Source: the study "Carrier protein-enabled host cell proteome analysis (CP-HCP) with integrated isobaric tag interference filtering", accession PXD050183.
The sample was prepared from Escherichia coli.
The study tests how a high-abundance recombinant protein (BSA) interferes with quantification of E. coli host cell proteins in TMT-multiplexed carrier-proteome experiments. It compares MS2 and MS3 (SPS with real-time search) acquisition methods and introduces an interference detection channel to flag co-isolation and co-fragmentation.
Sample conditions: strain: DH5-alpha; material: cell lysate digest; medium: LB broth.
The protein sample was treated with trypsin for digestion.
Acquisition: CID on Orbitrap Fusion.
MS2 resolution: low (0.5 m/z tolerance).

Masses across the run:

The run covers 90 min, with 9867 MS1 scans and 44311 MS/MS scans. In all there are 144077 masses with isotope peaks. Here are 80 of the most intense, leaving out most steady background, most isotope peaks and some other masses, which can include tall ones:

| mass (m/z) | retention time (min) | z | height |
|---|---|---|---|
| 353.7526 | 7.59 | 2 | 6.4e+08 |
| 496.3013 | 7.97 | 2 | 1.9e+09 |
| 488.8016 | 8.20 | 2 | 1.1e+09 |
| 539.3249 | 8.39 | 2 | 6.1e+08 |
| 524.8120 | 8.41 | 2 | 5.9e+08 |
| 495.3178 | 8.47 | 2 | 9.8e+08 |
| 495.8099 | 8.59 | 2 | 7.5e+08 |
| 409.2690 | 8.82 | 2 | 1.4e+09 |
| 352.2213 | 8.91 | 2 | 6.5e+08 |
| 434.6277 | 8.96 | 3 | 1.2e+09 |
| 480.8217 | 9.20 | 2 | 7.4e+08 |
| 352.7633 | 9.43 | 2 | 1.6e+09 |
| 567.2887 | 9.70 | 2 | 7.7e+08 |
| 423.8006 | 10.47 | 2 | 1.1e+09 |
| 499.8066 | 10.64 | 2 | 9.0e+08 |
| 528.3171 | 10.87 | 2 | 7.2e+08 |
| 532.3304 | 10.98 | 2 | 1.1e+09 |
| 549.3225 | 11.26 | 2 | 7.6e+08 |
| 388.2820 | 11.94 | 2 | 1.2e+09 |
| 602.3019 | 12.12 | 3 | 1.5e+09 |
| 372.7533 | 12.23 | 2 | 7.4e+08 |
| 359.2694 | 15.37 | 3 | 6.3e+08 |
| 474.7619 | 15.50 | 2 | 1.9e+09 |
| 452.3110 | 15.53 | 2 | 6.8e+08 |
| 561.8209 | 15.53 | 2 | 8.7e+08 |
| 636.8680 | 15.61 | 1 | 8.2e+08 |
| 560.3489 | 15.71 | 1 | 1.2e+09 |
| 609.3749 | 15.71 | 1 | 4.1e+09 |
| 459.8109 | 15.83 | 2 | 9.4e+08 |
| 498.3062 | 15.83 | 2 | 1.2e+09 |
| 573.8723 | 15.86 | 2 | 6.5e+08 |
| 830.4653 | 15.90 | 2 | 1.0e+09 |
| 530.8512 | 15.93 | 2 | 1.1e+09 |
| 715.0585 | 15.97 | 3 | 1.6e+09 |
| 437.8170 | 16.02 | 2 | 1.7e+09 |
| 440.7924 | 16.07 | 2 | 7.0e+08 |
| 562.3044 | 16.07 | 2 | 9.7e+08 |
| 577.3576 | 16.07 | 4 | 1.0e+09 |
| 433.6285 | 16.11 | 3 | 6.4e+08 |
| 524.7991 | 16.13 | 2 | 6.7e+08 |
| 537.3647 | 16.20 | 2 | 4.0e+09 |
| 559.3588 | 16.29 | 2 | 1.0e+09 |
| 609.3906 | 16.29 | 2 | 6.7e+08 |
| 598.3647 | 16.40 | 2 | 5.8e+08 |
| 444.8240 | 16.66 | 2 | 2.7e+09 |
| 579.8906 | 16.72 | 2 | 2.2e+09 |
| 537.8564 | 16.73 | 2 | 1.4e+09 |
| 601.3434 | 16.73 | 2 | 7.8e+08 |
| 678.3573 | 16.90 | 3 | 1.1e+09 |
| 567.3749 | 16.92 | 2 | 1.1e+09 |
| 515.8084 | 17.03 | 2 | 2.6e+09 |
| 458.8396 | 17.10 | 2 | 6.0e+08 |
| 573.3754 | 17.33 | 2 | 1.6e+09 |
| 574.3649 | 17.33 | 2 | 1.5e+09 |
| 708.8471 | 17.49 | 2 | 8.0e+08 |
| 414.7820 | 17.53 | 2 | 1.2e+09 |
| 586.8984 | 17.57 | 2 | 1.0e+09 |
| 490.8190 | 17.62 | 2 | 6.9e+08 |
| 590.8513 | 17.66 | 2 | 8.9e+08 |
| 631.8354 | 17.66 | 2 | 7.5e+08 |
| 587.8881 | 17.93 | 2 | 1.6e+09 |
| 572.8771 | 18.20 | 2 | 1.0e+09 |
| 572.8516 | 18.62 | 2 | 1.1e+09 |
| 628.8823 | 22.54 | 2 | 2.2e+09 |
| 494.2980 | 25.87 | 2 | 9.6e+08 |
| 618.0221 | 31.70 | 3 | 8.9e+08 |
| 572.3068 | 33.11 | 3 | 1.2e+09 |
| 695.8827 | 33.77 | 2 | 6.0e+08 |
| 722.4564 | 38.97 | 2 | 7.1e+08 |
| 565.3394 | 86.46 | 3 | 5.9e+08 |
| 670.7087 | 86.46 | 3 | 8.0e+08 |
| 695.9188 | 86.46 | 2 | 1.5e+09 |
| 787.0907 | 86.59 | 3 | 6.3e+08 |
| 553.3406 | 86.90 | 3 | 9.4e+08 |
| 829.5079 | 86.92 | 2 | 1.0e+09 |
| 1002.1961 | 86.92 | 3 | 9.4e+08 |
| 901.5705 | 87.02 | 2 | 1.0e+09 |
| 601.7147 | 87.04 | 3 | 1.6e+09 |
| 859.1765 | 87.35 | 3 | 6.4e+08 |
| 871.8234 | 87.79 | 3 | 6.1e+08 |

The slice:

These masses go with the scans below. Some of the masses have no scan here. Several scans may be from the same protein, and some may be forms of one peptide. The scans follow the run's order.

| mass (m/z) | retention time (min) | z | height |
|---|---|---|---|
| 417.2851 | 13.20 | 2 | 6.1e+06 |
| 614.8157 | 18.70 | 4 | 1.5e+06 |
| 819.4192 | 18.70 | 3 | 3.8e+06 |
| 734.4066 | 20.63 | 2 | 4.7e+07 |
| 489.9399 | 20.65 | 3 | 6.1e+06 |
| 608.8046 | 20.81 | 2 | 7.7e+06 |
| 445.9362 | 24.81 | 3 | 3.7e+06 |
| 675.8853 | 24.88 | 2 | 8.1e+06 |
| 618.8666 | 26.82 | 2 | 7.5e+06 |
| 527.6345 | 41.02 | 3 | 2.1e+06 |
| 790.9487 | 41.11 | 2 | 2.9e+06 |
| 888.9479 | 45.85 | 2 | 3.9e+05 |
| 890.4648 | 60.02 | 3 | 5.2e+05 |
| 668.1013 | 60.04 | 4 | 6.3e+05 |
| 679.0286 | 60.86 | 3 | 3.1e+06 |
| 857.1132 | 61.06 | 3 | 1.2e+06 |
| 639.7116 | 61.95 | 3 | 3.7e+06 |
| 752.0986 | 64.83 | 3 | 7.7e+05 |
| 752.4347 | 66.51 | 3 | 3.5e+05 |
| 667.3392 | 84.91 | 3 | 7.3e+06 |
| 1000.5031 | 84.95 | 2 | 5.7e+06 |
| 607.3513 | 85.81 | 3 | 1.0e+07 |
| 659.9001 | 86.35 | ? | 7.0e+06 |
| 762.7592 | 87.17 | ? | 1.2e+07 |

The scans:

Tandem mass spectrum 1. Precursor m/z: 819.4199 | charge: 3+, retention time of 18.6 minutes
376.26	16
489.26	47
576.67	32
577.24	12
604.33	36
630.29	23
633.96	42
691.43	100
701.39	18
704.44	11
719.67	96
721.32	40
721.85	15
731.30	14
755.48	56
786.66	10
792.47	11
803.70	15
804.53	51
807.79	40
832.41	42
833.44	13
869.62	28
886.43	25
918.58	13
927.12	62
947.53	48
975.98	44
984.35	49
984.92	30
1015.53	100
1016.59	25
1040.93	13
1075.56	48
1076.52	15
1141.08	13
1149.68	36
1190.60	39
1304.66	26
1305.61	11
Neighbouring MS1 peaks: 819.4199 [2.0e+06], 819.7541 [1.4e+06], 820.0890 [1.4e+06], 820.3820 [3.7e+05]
Call: [TMT6plex]-ESAIANAEHNDGADIDDLK[TMT6plex]
Assignment confidence: firm
From: Large ribosomal subunit protein uL22 (rplV, P61177)
Matched peaks:
376.26	16	y1
489.26	47	y2 or a3
576.67	32	b9^2
577.24	12	?
604.33	36	y3
630.29	23	b4
633.96	42	b10^2
691.43	100	b11^2
701.39	18	b5
704.44	11	?
719.67	96	b12^2
721.32	40	y11^2
721.85	15	?
731.30	14	?
755.48	56	b13^2
786.66	10	?
792.47	11	?
803.70	15	?
804.53	51	?
807.79	40	?
832.41	42	y5
833.44	13	y5 iso1
869.62	28	b15^2 or y14-18^2
886.43	25	b7
918.58	13	?
927.12	62	b16^2
947.53	48	y6
975.98	44	?
984.35	49	b17^2
984.92	30	?
1015.53	100	b8
1016.59	25	b8 iso1
1040.93	13	b18^2
1075.56	48	y8
1076.52	15	y8 iso1
1141.08	13	?
1149.68	36	?
1190.60	39	y9
1304.66	26	y10
1305.61	11	y10 iso1

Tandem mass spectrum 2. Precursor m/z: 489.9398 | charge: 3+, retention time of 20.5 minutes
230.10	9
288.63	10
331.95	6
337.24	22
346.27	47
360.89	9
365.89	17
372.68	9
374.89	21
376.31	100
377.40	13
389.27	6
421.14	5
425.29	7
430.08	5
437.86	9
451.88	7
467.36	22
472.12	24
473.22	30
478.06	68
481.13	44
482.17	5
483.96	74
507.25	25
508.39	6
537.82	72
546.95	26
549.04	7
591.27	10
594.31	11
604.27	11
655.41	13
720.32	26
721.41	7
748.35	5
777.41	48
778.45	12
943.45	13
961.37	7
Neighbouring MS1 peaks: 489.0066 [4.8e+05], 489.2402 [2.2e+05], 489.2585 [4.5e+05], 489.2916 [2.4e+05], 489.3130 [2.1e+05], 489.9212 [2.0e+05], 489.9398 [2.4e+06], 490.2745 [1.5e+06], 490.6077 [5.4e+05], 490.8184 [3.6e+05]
Call: [TMT6plex]-FVDEGPSMK[TMT6plex]
Assignment confidence: firm
From: Large ribosomal subunit protein uL22 (rplV, P61177)
Matched peaks:
230.10	9	?
288.63	10	?
331.95	6	?
337.24	22	y4-18^2
346.27	47	y4^2
360.89	9	b4^2
365.89	17	y5-18^2
372.68	9	?
374.89	21	y5^2
376.31	100	y1
377.40	13	y1 iso1
389.27	6	b5^2
421.14	5	?
425.29	7	?
430.08	5	?
437.86	9	b6^2
451.88	7	?
467.36	22	?
472.12	24	b7-18^2
473.22	30	?
478.06	68	?
481.13	44	b7^2
482.17	5	?
483.96	74	precursor-18^3
507.25	25	y2
508.39	6	y2 iso1
537.82	72	?
546.95	26	b8^2
549.04	7	?
591.27	10	b3
594.31	11	y3
604.27	11	?
655.41	13	?
720.32	26	b4
721.41	7	b4 iso1
748.35	5	y5
777.41	48	b5
778.45	12	b5 iso1
943.45	13	b7-18
961.37	7	b7

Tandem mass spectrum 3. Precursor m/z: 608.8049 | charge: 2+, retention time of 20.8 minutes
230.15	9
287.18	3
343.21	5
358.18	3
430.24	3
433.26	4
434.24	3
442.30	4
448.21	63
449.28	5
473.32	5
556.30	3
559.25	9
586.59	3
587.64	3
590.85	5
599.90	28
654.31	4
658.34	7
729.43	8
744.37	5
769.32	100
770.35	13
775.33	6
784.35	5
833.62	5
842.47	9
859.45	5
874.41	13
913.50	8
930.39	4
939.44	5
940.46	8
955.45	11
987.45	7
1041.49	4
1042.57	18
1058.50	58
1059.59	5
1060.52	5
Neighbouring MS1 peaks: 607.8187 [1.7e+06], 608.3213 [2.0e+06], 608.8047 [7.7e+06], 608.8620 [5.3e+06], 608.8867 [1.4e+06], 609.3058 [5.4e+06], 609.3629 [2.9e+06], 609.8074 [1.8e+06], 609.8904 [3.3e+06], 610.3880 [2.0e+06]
Call: [TMT6plex]-GFGYDWSR
Assignment confidence: firm
From: Leucine--tRNA ligase (leuS, P07813)
Matched peaks:
230.15	9	?
287.18	3	b1
343.21	5	?
358.18	3	?
430.24	3	y3-18
433.26	4	?
434.24	3	?
442.30	4	?
448.21	63	y3
449.28	5	y3 iso1
473.32	5	b3-18
556.30	3	?
559.25	9	?
586.59	3	?
587.64	3	?
590.85	5	?
599.90	28	precursor-18^2
654.31	4	b4
658.34	7	?
729.43	8	?
744.37	5	?
769.32	100	b5
770.35	13	b5 iso1
775.33	6	?
784.35	5	?
833.62	5	?
842.47	9	?
859.45	5	?
874.41	13	?
913.50	8	y7-17
930.39	4	y7
939.44	5	?
940.46	8	?
955.45	11	b6
987.45	7	?
1041.49	4	?
1042.57	18	b7
1058.50	58	?
1059.59	5	?
1060.52	5	?

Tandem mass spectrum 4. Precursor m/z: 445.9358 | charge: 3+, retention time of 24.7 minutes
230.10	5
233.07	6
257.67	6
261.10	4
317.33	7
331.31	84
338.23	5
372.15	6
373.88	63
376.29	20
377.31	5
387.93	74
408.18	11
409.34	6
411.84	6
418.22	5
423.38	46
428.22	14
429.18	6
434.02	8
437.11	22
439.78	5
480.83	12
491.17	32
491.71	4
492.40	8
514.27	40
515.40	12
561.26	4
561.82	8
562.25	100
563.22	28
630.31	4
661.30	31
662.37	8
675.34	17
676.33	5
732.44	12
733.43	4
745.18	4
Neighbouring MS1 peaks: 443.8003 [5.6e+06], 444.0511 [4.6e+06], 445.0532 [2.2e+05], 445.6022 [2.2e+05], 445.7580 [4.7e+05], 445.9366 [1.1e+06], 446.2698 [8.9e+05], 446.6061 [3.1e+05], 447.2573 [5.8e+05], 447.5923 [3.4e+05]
Call: [TMT6plex]-FHFIADK[TMT6plex]
Assignment confidence: firm
From: Zinc chaperone YjiA (yjiA, P24203)
Matched peaks:
230.10	5	?
233.07	6	?
257.67	6	b2^2
261.10	4	?
317.33	7	?
331.31	84	b3^2
338.23	5	y4^2
372.15	6	?
373.88	63	?
376.29	20	y1
377.31	5	?
387.93	74	b4^2
408.18	11	?
409.34	6	?
411.84	6	y5^2
418.22	5	?
423.38	46	b5^2
428.22	14	?
429.18	6	?
434.02	8	?
437.11	22	?
439.78	5	?
480.83	12	b6^2
491.17	32	y2
491.71	4	?
492.40	8	?
514.27	40	b2
515.40	12	b2 iso1
561.26	4	?
561.82	8	?
562.25	100	y3
563.22	28	y3 iso1
630.31	4	?
661.30	31	b3
662.37	8	b3 iso1
675.34	17	y4
676.33	5	y4 iso1
732.44	12	?
733.43	4	?
745.18	4	?

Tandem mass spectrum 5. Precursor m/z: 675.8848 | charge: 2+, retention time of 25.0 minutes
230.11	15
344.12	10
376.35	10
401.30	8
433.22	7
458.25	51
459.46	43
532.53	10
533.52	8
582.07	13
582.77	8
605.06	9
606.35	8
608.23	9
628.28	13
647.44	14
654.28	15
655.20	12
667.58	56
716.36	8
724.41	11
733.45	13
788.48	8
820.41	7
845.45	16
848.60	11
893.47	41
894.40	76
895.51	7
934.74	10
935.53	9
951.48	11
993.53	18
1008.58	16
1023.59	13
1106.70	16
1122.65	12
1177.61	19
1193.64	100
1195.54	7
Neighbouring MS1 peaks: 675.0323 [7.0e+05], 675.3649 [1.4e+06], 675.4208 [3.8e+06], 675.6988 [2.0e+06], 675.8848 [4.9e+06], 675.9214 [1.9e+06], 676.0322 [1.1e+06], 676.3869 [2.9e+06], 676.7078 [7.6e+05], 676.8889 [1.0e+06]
Call: [TMT6plex]-NYTIGDVIAR
Assignment confidence: good
From: Leucine--tRNA ligase (leuS, P07813)
Matched peaks:
230.11	15	?
344.12	10	b1
376.35	10	?
401.30	8	?
433.22	7	?
458.25	51	y4
459.46	43	?
532.53	10	?
533.52	8	?
582.07	13	?
582.77	8	?
605.06	9	?
606.35	8	?
608.23	9	b3
628.28	13	?
647.44	14	?
654.28	15	?
655.20	12	?
667.58	56	?
716.36	8	?
724.41	11	?
733.45	13	?
788.48	8	?
820.41	7	?
845.45	16	?
848.60	11	?
893.47	41	b6
894.40	76	?
895.51	7	?
934.74	10	?
935.53	9	?
951.48	11	?
993.53	18	?
1008.58	16	?
1023.59	13	?
1106.70	16	?
1122.65	12	?
1177.61	19	?
1193.64	100	?
1195.54	7	?

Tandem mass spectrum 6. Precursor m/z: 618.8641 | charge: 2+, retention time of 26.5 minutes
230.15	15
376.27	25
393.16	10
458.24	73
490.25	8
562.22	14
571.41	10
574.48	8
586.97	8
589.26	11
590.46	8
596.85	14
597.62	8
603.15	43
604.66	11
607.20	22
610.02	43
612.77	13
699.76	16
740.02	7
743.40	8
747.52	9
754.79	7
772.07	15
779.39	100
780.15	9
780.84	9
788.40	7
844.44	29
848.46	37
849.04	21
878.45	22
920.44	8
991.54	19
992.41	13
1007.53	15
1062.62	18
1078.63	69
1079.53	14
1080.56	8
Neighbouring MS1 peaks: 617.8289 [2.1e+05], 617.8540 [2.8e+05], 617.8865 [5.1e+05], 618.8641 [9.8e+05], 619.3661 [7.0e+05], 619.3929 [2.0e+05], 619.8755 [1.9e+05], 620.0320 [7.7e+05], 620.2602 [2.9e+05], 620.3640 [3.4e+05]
Call: [TMT6plex]-YTIGDVIAR
Assignment confidence: firm
From: Leucine--tRNA ligase (leuS, P07813)
Matched peaks:
230.15	15	y4^2
376.27	25	?
393.16	10	b1
458.24	73	y4
490.25	8	?
562.22	14	?
571.41	10	?
574.48	8	?
586.97	8	?
589.26	11	b3-18
590.46	8	?
596.85	14	?
597.62	8	?
603.15	43	?
604.66	11	?
607.20	22	b3
610.02	43	precursor-18^2
612.77	13	?
699.76	16	?
740.02	7	?
743.40	8	y7
747.52	9	?
754.79	7	?
772.07	15	?
779.39	100	b5
780.15	9	?
780.84	9	?
788.40	7	?
844.44	29	y8
848.46	37	?
849.04	21	?
878.45	22	b6
920.44	8	?
991.54	19	b7
992.41	13	b7 iso1
1007.53	15	?
1062.62	18	b8
1078.63	69	?
1079.53	14	?
1080.56	8	?

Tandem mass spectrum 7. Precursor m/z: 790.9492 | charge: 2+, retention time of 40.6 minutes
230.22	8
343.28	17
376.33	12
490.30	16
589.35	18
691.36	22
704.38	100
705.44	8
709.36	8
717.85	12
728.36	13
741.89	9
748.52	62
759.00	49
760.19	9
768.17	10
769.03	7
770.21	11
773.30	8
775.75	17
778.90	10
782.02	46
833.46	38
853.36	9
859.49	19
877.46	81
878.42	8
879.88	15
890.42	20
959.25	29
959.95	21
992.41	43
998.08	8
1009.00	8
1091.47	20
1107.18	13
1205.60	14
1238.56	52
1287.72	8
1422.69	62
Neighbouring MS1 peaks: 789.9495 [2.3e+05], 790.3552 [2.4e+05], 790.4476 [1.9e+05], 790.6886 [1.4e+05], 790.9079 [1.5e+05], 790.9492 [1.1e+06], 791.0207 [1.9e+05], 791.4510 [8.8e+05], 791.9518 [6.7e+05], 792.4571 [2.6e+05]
Against scan 2, this peptide measures about 113.09 Da heavier. The peaks in common include that scan's y1 and y5. Moved by the same mass: that scan's b3 to 704.38 (b4 here), b4 to 833.46 (b5 here), b5 to 890.42 (b6 here).
Call: [TMT6plex]-IFVDEGPSMK[TMT6plex]
Assignment confidence: firm
From: Large ribosomal subunit protein uL22 (rplV, P61177)
Matched peaks:
230.22	8	?
343.28	17	b1
376.33	12	y1
490.30	16	b2
589.35	18	b3
691.36	22	y4
704.38	100	b4
705.44	8	b4 iso1
709.36	8	?
717.85	12	?
728.36	13	?
741.89	9	?
748.52	62	y5
759.00	49	?
760.19	9	?
768.17	10	?
769.03	7	?
770.21	11	?
773.30	8	?
775.75	17	?
778.90	10	?
782.02	46	precursor-18^2
833.46	38	b5
853.36	9	?
859.49	19	y6-18
877.46	81	y6
878.42	8	y6 iso1
879.88	15	?
890.42	20	b6
959.25	29	?
959.95	21	?
992.41	43	y7
998.08	8	?
1009.00	8	?
1091.47	20	y8
1107.18	13	?
1205.60	14	b9
1238.56	52	y9
1287.72	8	?
1422.69	62	?

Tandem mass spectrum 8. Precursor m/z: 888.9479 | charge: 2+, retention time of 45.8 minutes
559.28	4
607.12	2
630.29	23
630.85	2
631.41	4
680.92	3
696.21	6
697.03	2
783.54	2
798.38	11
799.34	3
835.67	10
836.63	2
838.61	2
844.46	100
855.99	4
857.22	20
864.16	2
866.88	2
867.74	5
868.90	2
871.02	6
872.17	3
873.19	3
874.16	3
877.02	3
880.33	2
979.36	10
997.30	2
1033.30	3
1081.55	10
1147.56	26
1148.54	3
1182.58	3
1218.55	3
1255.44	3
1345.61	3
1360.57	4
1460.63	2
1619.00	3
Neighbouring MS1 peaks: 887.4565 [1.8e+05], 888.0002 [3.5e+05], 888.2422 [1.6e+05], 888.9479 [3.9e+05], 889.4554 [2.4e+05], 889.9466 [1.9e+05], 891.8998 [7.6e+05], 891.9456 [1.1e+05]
Call: [TMT6plex]-NNTAPAPWTYDNIA
Assignment confidence: firm
From: Leucine--tRNA ligase (leuS, P07813)
Matched peaks:
559.28	4	b3
607.12	2	?
630.29	23	b4
630.85	2	?
631.41	4	?
680.92	3	?
696.21	6	y6
697.03	2	y6 iso1
783.54	2	?
798.38	11	b6
799.34	3	b6 iso1
835.67	10	?
836.63	2	?
838.61	2	?
844.46	100	?
855.99	4	?
857.22	20	?
864.16	2	?
866.88	2	?
867.74	5	?
868.90	2	?
871.02	6	?
872.17	3	?
873.19	3	?
874.16	3	?
877.02	3	?
880.33	2	?
979.36	10	y8
997.30	2	?
1033.30	3	?
1081.55	10	b8
1147.56	26	y10
1148.54	3	y10 iso1
1182.58	3	b9
1218.55	3	y11
1255.44	3	?
1345.61	3	b10
1360.57	4	?
1460.63	2	b11
1619.00	3	?

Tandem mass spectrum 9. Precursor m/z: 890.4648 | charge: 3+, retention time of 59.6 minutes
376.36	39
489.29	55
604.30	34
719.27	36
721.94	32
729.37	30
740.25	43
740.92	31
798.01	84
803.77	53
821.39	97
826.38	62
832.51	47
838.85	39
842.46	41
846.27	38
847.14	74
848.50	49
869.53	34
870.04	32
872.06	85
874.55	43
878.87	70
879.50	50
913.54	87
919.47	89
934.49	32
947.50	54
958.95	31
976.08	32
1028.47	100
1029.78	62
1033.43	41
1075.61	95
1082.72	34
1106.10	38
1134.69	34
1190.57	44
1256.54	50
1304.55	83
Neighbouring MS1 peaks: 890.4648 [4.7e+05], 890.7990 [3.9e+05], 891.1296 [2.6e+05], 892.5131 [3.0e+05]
Relative to scan 1, this peptide measures about 213.13 Da heavier. Shared peaks include scan 1's y1, y3, y5, y6, y8, y9 and y10. Moved by the same mass, divided by the ion's charge: that scan's b10^2 to 740.25 (b12^2 here), b11^2 to 798.01 (b13^2 here), b12^2 to 826.38 (b14^2 here), b16^2 to 1033.43 (b18^2 here).
Call: [TMT6plex]-VLESAIAN[Deamidated]AEHNDGADIDDLK[TMT6plex]
Assignment confidence: good
Close rivals: [TMT6plex]-VLESAIANAEHN[Deamidated]DGADIDDLK[TMT6plex] [speculative]
From: Large ribosomal subunit protein uL22 (rplV, P61177)
Matched peaks (best match):
376.36	39	y1
489.29	55	y2
604.30	34	y3
719.27	36	y4
721.94	32	?
729.37	30	b5
740.25	43	b12^2
740.92	31	?
798.01	84	b13^2
803.77	53	?
821.39	97	y13^2
826.38	62	b14^2
832.51	47	y5
838.85	39	?
842.46	41	b6
846.27	38	?
847.14	74	?
848.50	49	?
869.53	34	?
870.04	32	?
872.06	85	?
874.55	43	?
878.87	70	y14^2
879.50	50	?
913.54	87	b7
919.47	89	b16^2
934.49	32	?
947.50	54	y6
958.95	31	?
976.08	32	b17^2
1028.47	100	b8
1029.78	62	?
1033.43	41	b18^2
1075.61	95	y8
1082.72	34	?
1106.10	38	?
1134.69	34	?
1190.57	44	y9
1256.54	50	?
1304.55	83	y10

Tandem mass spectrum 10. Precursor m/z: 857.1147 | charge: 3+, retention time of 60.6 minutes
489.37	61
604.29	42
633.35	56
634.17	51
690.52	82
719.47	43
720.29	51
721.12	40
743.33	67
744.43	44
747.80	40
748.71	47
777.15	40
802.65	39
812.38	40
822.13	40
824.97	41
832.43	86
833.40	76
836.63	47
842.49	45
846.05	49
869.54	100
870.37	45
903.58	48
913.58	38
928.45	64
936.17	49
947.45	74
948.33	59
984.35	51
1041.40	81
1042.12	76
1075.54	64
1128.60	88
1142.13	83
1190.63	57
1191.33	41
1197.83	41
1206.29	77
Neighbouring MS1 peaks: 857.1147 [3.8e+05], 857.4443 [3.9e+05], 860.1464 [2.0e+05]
Relative to scan 1, the neutral mass is about 113.08 Da heavier. Shared peaks include that scan's y3, y5, y6, y8 and y9. Moved by the same mass, divided by the ion's charge: that scan's b8 to 1128.60 (b9 here), b9^2 to 633.35 (b10^2 here), b10^2 to 690.52 (b11^2 here), b11^2 to 747.80 (b12^2 here), y1 to 489.37 (y2 here).
Call: [TMT6plex]-LESAIANAEHNDGADIDDLK[TMT6plex]
Assignment confidence: firm
From: Large ribosomal subunit protein uL22 (rplV, P61177)
Matched peaks:
489.37	61	y2
604.29	42	y3
633.35	56	b10^2
634.17	51	?
690.52	82	b11^2
719.47	43	y4
720.29	51	?
721.12	40	?
743.33	67	b5 or y19^3
744.43	44	?
747.80	40	b12^2
748.71	47	?
777.15	40	?
802.65	39	?
812.38	40	?
822.13	40	?
824.97	41	?
832.43	86	y5
833.40	76	?
836.63	47	?
842.49	45	?
846.05	49	?
869.54	100	b15^2
870.37	45	?
903.58	48	?
913.58	38	?
928.45	64	b7
936.17	49	?
947.45	74	y6
948.33	59	?
984.35	51	?
1041.40	81	b18^2
1042.12	76	?
1075.54	64	y8
1128.60	88	b9
1142.13	83	?
1190.63	57	y9
1191.33	41	?
1197.83	41	?
1206.29	77	?

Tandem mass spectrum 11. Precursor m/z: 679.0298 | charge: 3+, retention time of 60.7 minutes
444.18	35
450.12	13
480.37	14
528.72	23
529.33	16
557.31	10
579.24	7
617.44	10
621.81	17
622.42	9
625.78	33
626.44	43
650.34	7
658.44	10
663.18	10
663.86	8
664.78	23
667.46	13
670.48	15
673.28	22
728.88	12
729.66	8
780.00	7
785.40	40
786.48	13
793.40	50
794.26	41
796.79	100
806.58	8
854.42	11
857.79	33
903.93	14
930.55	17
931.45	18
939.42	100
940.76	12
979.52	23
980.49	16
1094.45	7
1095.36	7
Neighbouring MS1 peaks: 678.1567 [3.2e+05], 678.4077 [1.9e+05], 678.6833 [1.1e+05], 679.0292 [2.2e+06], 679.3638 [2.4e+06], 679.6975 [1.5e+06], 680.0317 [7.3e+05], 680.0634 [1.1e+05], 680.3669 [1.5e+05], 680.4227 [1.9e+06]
Call: [TMT6plex]-VDLLDRDGETLEQFR
Assignment confidence: firm
From: Sigma-E factor regulatory protein RseB (rseB, P0AFY0)
Matched peaks:
444.18	35	b2
450.12	13	y3
480.37	14	?
528.72	23	b7^2
529.33	16	?
557.31	10	b3 or b8^2
579.24	7	y4
617.44	10	?
621.81	17	b9^2
622.42	9	?
625.78	33	y10^2
626.44	43	?
650.34	7	?
658.44	10	?
663.18	10	?
663.86	8	?
664.78	23	?
667.46	13	?
670.48	15	b4
673.28	22	precursor-18^3
728.88	12	b11^2
729.66	8	?
780.00	7	?
785.40	40	b5
786.48	13	b5 iso1
793.40	50	y6
794.26	41	?
796.79	100	y13^2
806.58	8	?
854.42	11	y14^2
857.79	33	b13^2
903.93	14	?
930.55	17	?
931.45	18	b14^2
939.42	100	?
940.76	12	?
979.52	23	y8
980.49	16	y8 iso1
1094.45	7	y9
1095.36	7	?

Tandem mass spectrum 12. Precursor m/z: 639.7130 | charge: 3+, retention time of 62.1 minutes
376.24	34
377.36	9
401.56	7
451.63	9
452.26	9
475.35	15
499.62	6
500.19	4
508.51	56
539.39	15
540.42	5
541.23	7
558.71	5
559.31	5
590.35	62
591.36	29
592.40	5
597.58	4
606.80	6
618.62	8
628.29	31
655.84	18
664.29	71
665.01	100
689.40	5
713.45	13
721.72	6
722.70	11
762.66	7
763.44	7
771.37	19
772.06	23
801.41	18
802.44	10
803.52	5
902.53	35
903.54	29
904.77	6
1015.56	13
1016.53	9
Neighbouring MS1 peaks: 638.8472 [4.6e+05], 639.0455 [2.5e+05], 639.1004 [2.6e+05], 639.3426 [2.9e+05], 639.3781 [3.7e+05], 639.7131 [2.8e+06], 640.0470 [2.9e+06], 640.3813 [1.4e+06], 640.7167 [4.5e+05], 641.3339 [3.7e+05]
Call: [TMT6plex]-PIVVYTPDNVDVK[TMT6plex]
Assignment confidence: firm
From: Ecotin (eco, Q8XE46)
Matched peaks:
376.24	34	y1
377.36	9	y1 iso1
401.56	7	?
451.63	9	?
452.26	9	b6^2
475.35	15	y2
499.62	6	?
500.19	4	?
508.51	56	y7^2
539.39	15	b3
540.42	5	b3 iso1
541.23	7	?
558.71	5	y8^2
559.31	5	?
590.35	62	y3
591.36	29	y3 iso1
592.40	5	?
597.58	4	?
606.80	6	?
618.62	8	?
628.29	31	?
655.84	18	b10-18^2 or b10-17^2
664.29	71	b10^2
665.01	100	?
689.40	5	y4
713.45	13	?
721.72	6	?
722.70	11	?
762.66	7	?
763.44	7	?
771.37	19	b12^2
772.06	23	?
801.41	18	b5
802.44	10	b5 iso1
803.52	5	?
902.53	35	b6
903.54	29	?
904.77	6	?
1015.56	13	y7
1016.53	9	y7 iso1

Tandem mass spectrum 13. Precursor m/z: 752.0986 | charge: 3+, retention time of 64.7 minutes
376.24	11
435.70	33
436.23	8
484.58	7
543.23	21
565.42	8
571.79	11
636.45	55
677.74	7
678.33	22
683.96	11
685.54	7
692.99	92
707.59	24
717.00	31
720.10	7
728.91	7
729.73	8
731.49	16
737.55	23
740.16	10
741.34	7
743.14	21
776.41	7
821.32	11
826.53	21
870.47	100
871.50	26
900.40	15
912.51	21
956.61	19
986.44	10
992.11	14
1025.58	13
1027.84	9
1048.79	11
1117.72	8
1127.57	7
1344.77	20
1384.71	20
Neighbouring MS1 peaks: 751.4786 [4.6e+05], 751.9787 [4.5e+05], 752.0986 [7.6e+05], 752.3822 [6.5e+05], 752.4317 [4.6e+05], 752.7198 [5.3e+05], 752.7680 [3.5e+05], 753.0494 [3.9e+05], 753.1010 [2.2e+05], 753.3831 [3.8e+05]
Call: [TMT6plex]-DNAEITIVGELPPQTAK[TMT6plex]
Assignment confidence: tentative
From: Sigma-E factor regulatory protein RseB (rseB, P0AFY0), if the peptide is right
Matched peaks:
376.24	11	y1
435.70	33	y6^2
436.23	8	?
484.58	7	?
543.23	21	b8^2
565.42	8	?
571.79	11	b9^2
636.45	55	b10^2
677.74	7	?
678.33	22	?
683.96	11	b11-18^2
685.54	7	?
692.99	92	b11^2
707.59	24	?
717.00	31	?
720.10	7	?
728.91	7	?
729.73	8	?
731.49	16	?
737.55	23	?
740.16	10	?
741.34	7	?
743.14	21	?
776.41	7	?
821.32	11	?
826.53	21	?
870.47	100	y6
871.50	26	y6 iso1
900.40	15	?
912.51	21	?
956.61	19	?
986.44	10	b7
992.11	14	?
1025.58	13	?
1027.84	9	?
1048.79	11	?
1117.72	8	?
1127.57	7	?
1344.77	20	?
1384.71	20	b11

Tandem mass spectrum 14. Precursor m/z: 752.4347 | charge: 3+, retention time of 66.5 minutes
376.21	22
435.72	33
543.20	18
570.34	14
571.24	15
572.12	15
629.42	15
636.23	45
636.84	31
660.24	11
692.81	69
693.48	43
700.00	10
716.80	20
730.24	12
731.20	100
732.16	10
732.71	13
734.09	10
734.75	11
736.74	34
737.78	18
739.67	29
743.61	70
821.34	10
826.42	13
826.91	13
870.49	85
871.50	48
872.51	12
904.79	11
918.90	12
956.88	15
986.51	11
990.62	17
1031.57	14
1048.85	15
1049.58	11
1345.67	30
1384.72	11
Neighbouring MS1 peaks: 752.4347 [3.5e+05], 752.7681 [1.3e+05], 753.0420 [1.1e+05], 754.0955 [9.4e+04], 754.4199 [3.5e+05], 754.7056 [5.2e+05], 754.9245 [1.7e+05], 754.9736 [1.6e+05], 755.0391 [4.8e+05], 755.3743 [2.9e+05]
Call: [TMT6plex]-DNAEITIVGELPPQTAK[TMT6plex] at M+1
Assignment confidence: tentative
From: Sigma-E factor regulatory protein RseB (rseB, P0AFY0), if the peptide is right
Matched peaks:
376.21	22	y1
435.72	33	y6^2
543.20	18	b8^2
570.34	14	?
571.24	15	?
572.12	15	b9^2
629.42	15	?
636.23	45	b10^2
636.84	31	?
660.24	11	?
692.81	69	b11^2
693.48	43	?
700.00	10	?
716.80	20	?
730.24	12	?
731.20	100	?
732.16	10	?
732.71	13	?
734.09	10	?
734.75	11	?
736.74	34	?
737.78	18	?
739.67	29	?
743.61	70	?
821.34	10	?
826.42	13	?
826.91	13	?
870.49	85	y6
871.50	48	y6 iso1
872.51	12	?
904.79	11	b15^2
918.90	12	?
956.88	15	?
986.51	11	b7
990.62	17	?
1031.57	14	?
1048.85	15	?
1049.58	11	?
1345.67	30	?
1384.72	11	b11

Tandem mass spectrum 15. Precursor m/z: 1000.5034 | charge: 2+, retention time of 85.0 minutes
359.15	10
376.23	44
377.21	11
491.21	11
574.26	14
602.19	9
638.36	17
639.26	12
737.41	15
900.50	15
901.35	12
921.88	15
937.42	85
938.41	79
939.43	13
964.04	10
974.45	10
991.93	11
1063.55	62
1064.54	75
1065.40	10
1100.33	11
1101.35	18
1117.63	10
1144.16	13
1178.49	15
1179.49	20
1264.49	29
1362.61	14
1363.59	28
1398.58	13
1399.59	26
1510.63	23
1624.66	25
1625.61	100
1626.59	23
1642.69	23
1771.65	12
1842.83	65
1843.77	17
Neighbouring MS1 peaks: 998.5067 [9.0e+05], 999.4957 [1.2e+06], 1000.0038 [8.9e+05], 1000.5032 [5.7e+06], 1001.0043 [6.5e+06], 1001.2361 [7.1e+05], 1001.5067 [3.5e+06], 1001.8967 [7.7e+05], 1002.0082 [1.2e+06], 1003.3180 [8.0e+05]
Call: [TMT6plex]-EGWGYDYYVFDK[TMT6plex]
Assignment confidence: firm
From: Ecotin (eco, Q8XE46)
Matched peaks:
359.15	10	b1
376.23	44	y1
377.21	11	y1 iso1
491.21	11	y2
574.26	14	a3
602.19	9	b3
638.36	17	y3
639.26	12	?
737.41	15	y4
900.50	15	y5
901.35	12	?
921.88	15	?
937.42	85	b6
938.41	79	?
939.43	13	?
964.04	10	?
974.45	10	?
991.93	11	?
1063.55	62	y6
1064.54	75	?
1065.40	10	?
1100.33	11	b7
1101.35	18	?
1117.63	10	?
1144.16	13	?
1178.49	15	y7
1179.49	20	?
1264.49	29	?
1362.61	14	b9
1363.59	28	?
1398.58	13	y9
1399.59	26	?
1510.63	23	?
1624.66	25	b11
1625.61	100	?
1626.59	23	?
1642.69	23	?
1771.65	12	?
1842.83	65	?
1843.77	17	?

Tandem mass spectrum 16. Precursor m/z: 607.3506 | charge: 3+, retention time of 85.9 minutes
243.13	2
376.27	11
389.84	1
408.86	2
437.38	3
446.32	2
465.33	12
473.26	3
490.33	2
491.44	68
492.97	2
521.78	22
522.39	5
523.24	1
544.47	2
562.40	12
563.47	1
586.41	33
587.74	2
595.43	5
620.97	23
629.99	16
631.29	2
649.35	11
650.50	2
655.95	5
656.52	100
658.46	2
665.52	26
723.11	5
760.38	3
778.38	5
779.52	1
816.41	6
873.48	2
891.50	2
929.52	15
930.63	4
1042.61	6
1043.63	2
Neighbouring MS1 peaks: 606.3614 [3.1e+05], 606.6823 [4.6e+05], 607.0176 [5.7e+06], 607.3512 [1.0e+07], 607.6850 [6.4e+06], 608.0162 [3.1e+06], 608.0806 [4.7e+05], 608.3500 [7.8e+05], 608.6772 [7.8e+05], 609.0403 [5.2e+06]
Call: [TMT6plex]-VMENLLLESADK[TMT6plex]
Assignment confidence: firm
From: Zinc chaperone YjiA (yjiA, P24203)
Matched peaks:
243.13	2	?
376.27	11	y1
389.84	1	?
408.86	2	b5^2
437.38	3	y6-18^2
446.32	2	y6^2
465.33	12	b6^2
473.26	3	y2-18
490.33	2	?
491.44	68	y2
492.97	2	?
521.78	22	b7^2
522.39	5	?
523.24	1	?
544.47	2	?
562.40	12	y3
563.47	1	y3 iso1
586.41	33	b8^2
587.74	2	?
595.43	5	?
620.97	23	b9-18^2
629.99	16	b9^2
631.29	2	y4-18
649.35	11	y4
650.50	2	y4 iso1
655.95	5	?
656.52	100	b10-18^2
658.46	2	?
665.52	26	b10^2
723.11	5	b11^2
760.38	3	y5-18
778.38	5	y5
779.52	1	y5 iso1
816.41	6	b5
873.48	2	?
891.50	2	y6
929.52	15	b6
930.63	4	b6 iso1
1042.61	6	b7
1043.63	2	b7 iso1

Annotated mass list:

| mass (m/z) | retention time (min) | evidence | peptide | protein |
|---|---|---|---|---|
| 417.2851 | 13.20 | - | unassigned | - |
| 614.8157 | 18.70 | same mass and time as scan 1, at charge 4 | [TMT6plex]-ESAIANAEHNDGADIDDLK[TMT6plex] | rplV |
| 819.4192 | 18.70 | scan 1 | [TMT6plex]-ESAIANAEHNDGADIDDLK[TMT6plex] | rplV |
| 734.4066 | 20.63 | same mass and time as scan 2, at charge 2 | [TMT6plex]-FVDEGPSMK[TMT6plex] | rplV |
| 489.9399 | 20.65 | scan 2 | [TMT6plex]-FVDEGPSMK[TMT6plex] | rplV |
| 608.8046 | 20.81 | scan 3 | [TMT6plex]-GFGYDWSR | leuS |
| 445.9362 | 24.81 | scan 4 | [TMT6plex]-FHFIADK[TMT6plex] | yjiA |
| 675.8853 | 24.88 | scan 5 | [TMT6plex]-NYTIGDVIAR | leuS |
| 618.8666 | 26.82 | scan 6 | [TMT6plex]-YTIGDVIAR | leuS |
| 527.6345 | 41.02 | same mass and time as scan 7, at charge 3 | [TMT6plex]-IFVDEGPSMK[TMT6plex] | rplV |
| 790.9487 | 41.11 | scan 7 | [TMT6plex]-IFVDEGPSMK[TMT6plex] | rplV |
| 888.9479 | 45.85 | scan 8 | [TMT6plex]-NNTAPAPWTYDNIA | leuS |
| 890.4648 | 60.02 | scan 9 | [TMT6plex]-VLESAIAN[Deamidated]AEHNDGADIDDLK[TMT6plex] (site uncertain) | rplV |
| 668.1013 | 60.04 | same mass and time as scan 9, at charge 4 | [TMT6plex]-VLESAIAN[Deamidated]AEHNDGADIDDLK[TMT6plex] (site uncertain) | rplV |
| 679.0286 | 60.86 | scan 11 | [TMT6plex]-VDLLDRDGETLEQFR | rseB |
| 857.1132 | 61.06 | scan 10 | [TMT6plex]-LESAIANAEHNDGADIDDLK[TMT6plex] | rplV |
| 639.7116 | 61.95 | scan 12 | [TMT6plex]-PIVVYTPDNVDVK[TMT6plex] | eco |
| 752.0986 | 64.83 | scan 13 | [TMT6plex]-DNAEITIVGELPPQTAK[TMT6plex] (uncertain) | rseB, if the peptide is right |
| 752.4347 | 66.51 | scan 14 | [TMT6plex]-DNAEITIVGELPPQTAK[TMT6plex] at M+1 (uncertain) | rseB, if the peptide is right |
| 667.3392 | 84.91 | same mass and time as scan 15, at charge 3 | [TMT6plex]-EGWGYDYYVFDK[TMT6plex] | eco |
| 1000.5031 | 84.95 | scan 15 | [TMT6plex]-EGWGYDYYVFDK[TMT6plex] | eco |
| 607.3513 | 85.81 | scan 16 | [TMT6plex]-VMENLLLESADK[TMT6plex] | yjiA |
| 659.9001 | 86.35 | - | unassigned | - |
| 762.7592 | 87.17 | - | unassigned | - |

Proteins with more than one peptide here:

- Scans 1, 2, 7, 9 and 10: 5 peptides of Large ribosomal subunit protein uL22 (rplV, P61177). These scans cover residues 50-70 and 74-83 of its 110 residues.
- Scans 3, 5, 6 and 8: 4 peptides of Leucine--tRNA ligase (leuS, P07813). These scans cover residues 55-64, 93-106 and 116-123 of its 860 residues.
- Scans 4 and 16: 2 peptides of Zinc chaperone YjiA (yjiA, P24203). These scans cover residues 214-220 and 243-254 of its 318 residues.
- Scans 12 and 15: 2 peptides of Ecotin (eco, Q8XE46). These scans cover residues 85-96 and 134-146 of its 162 residues.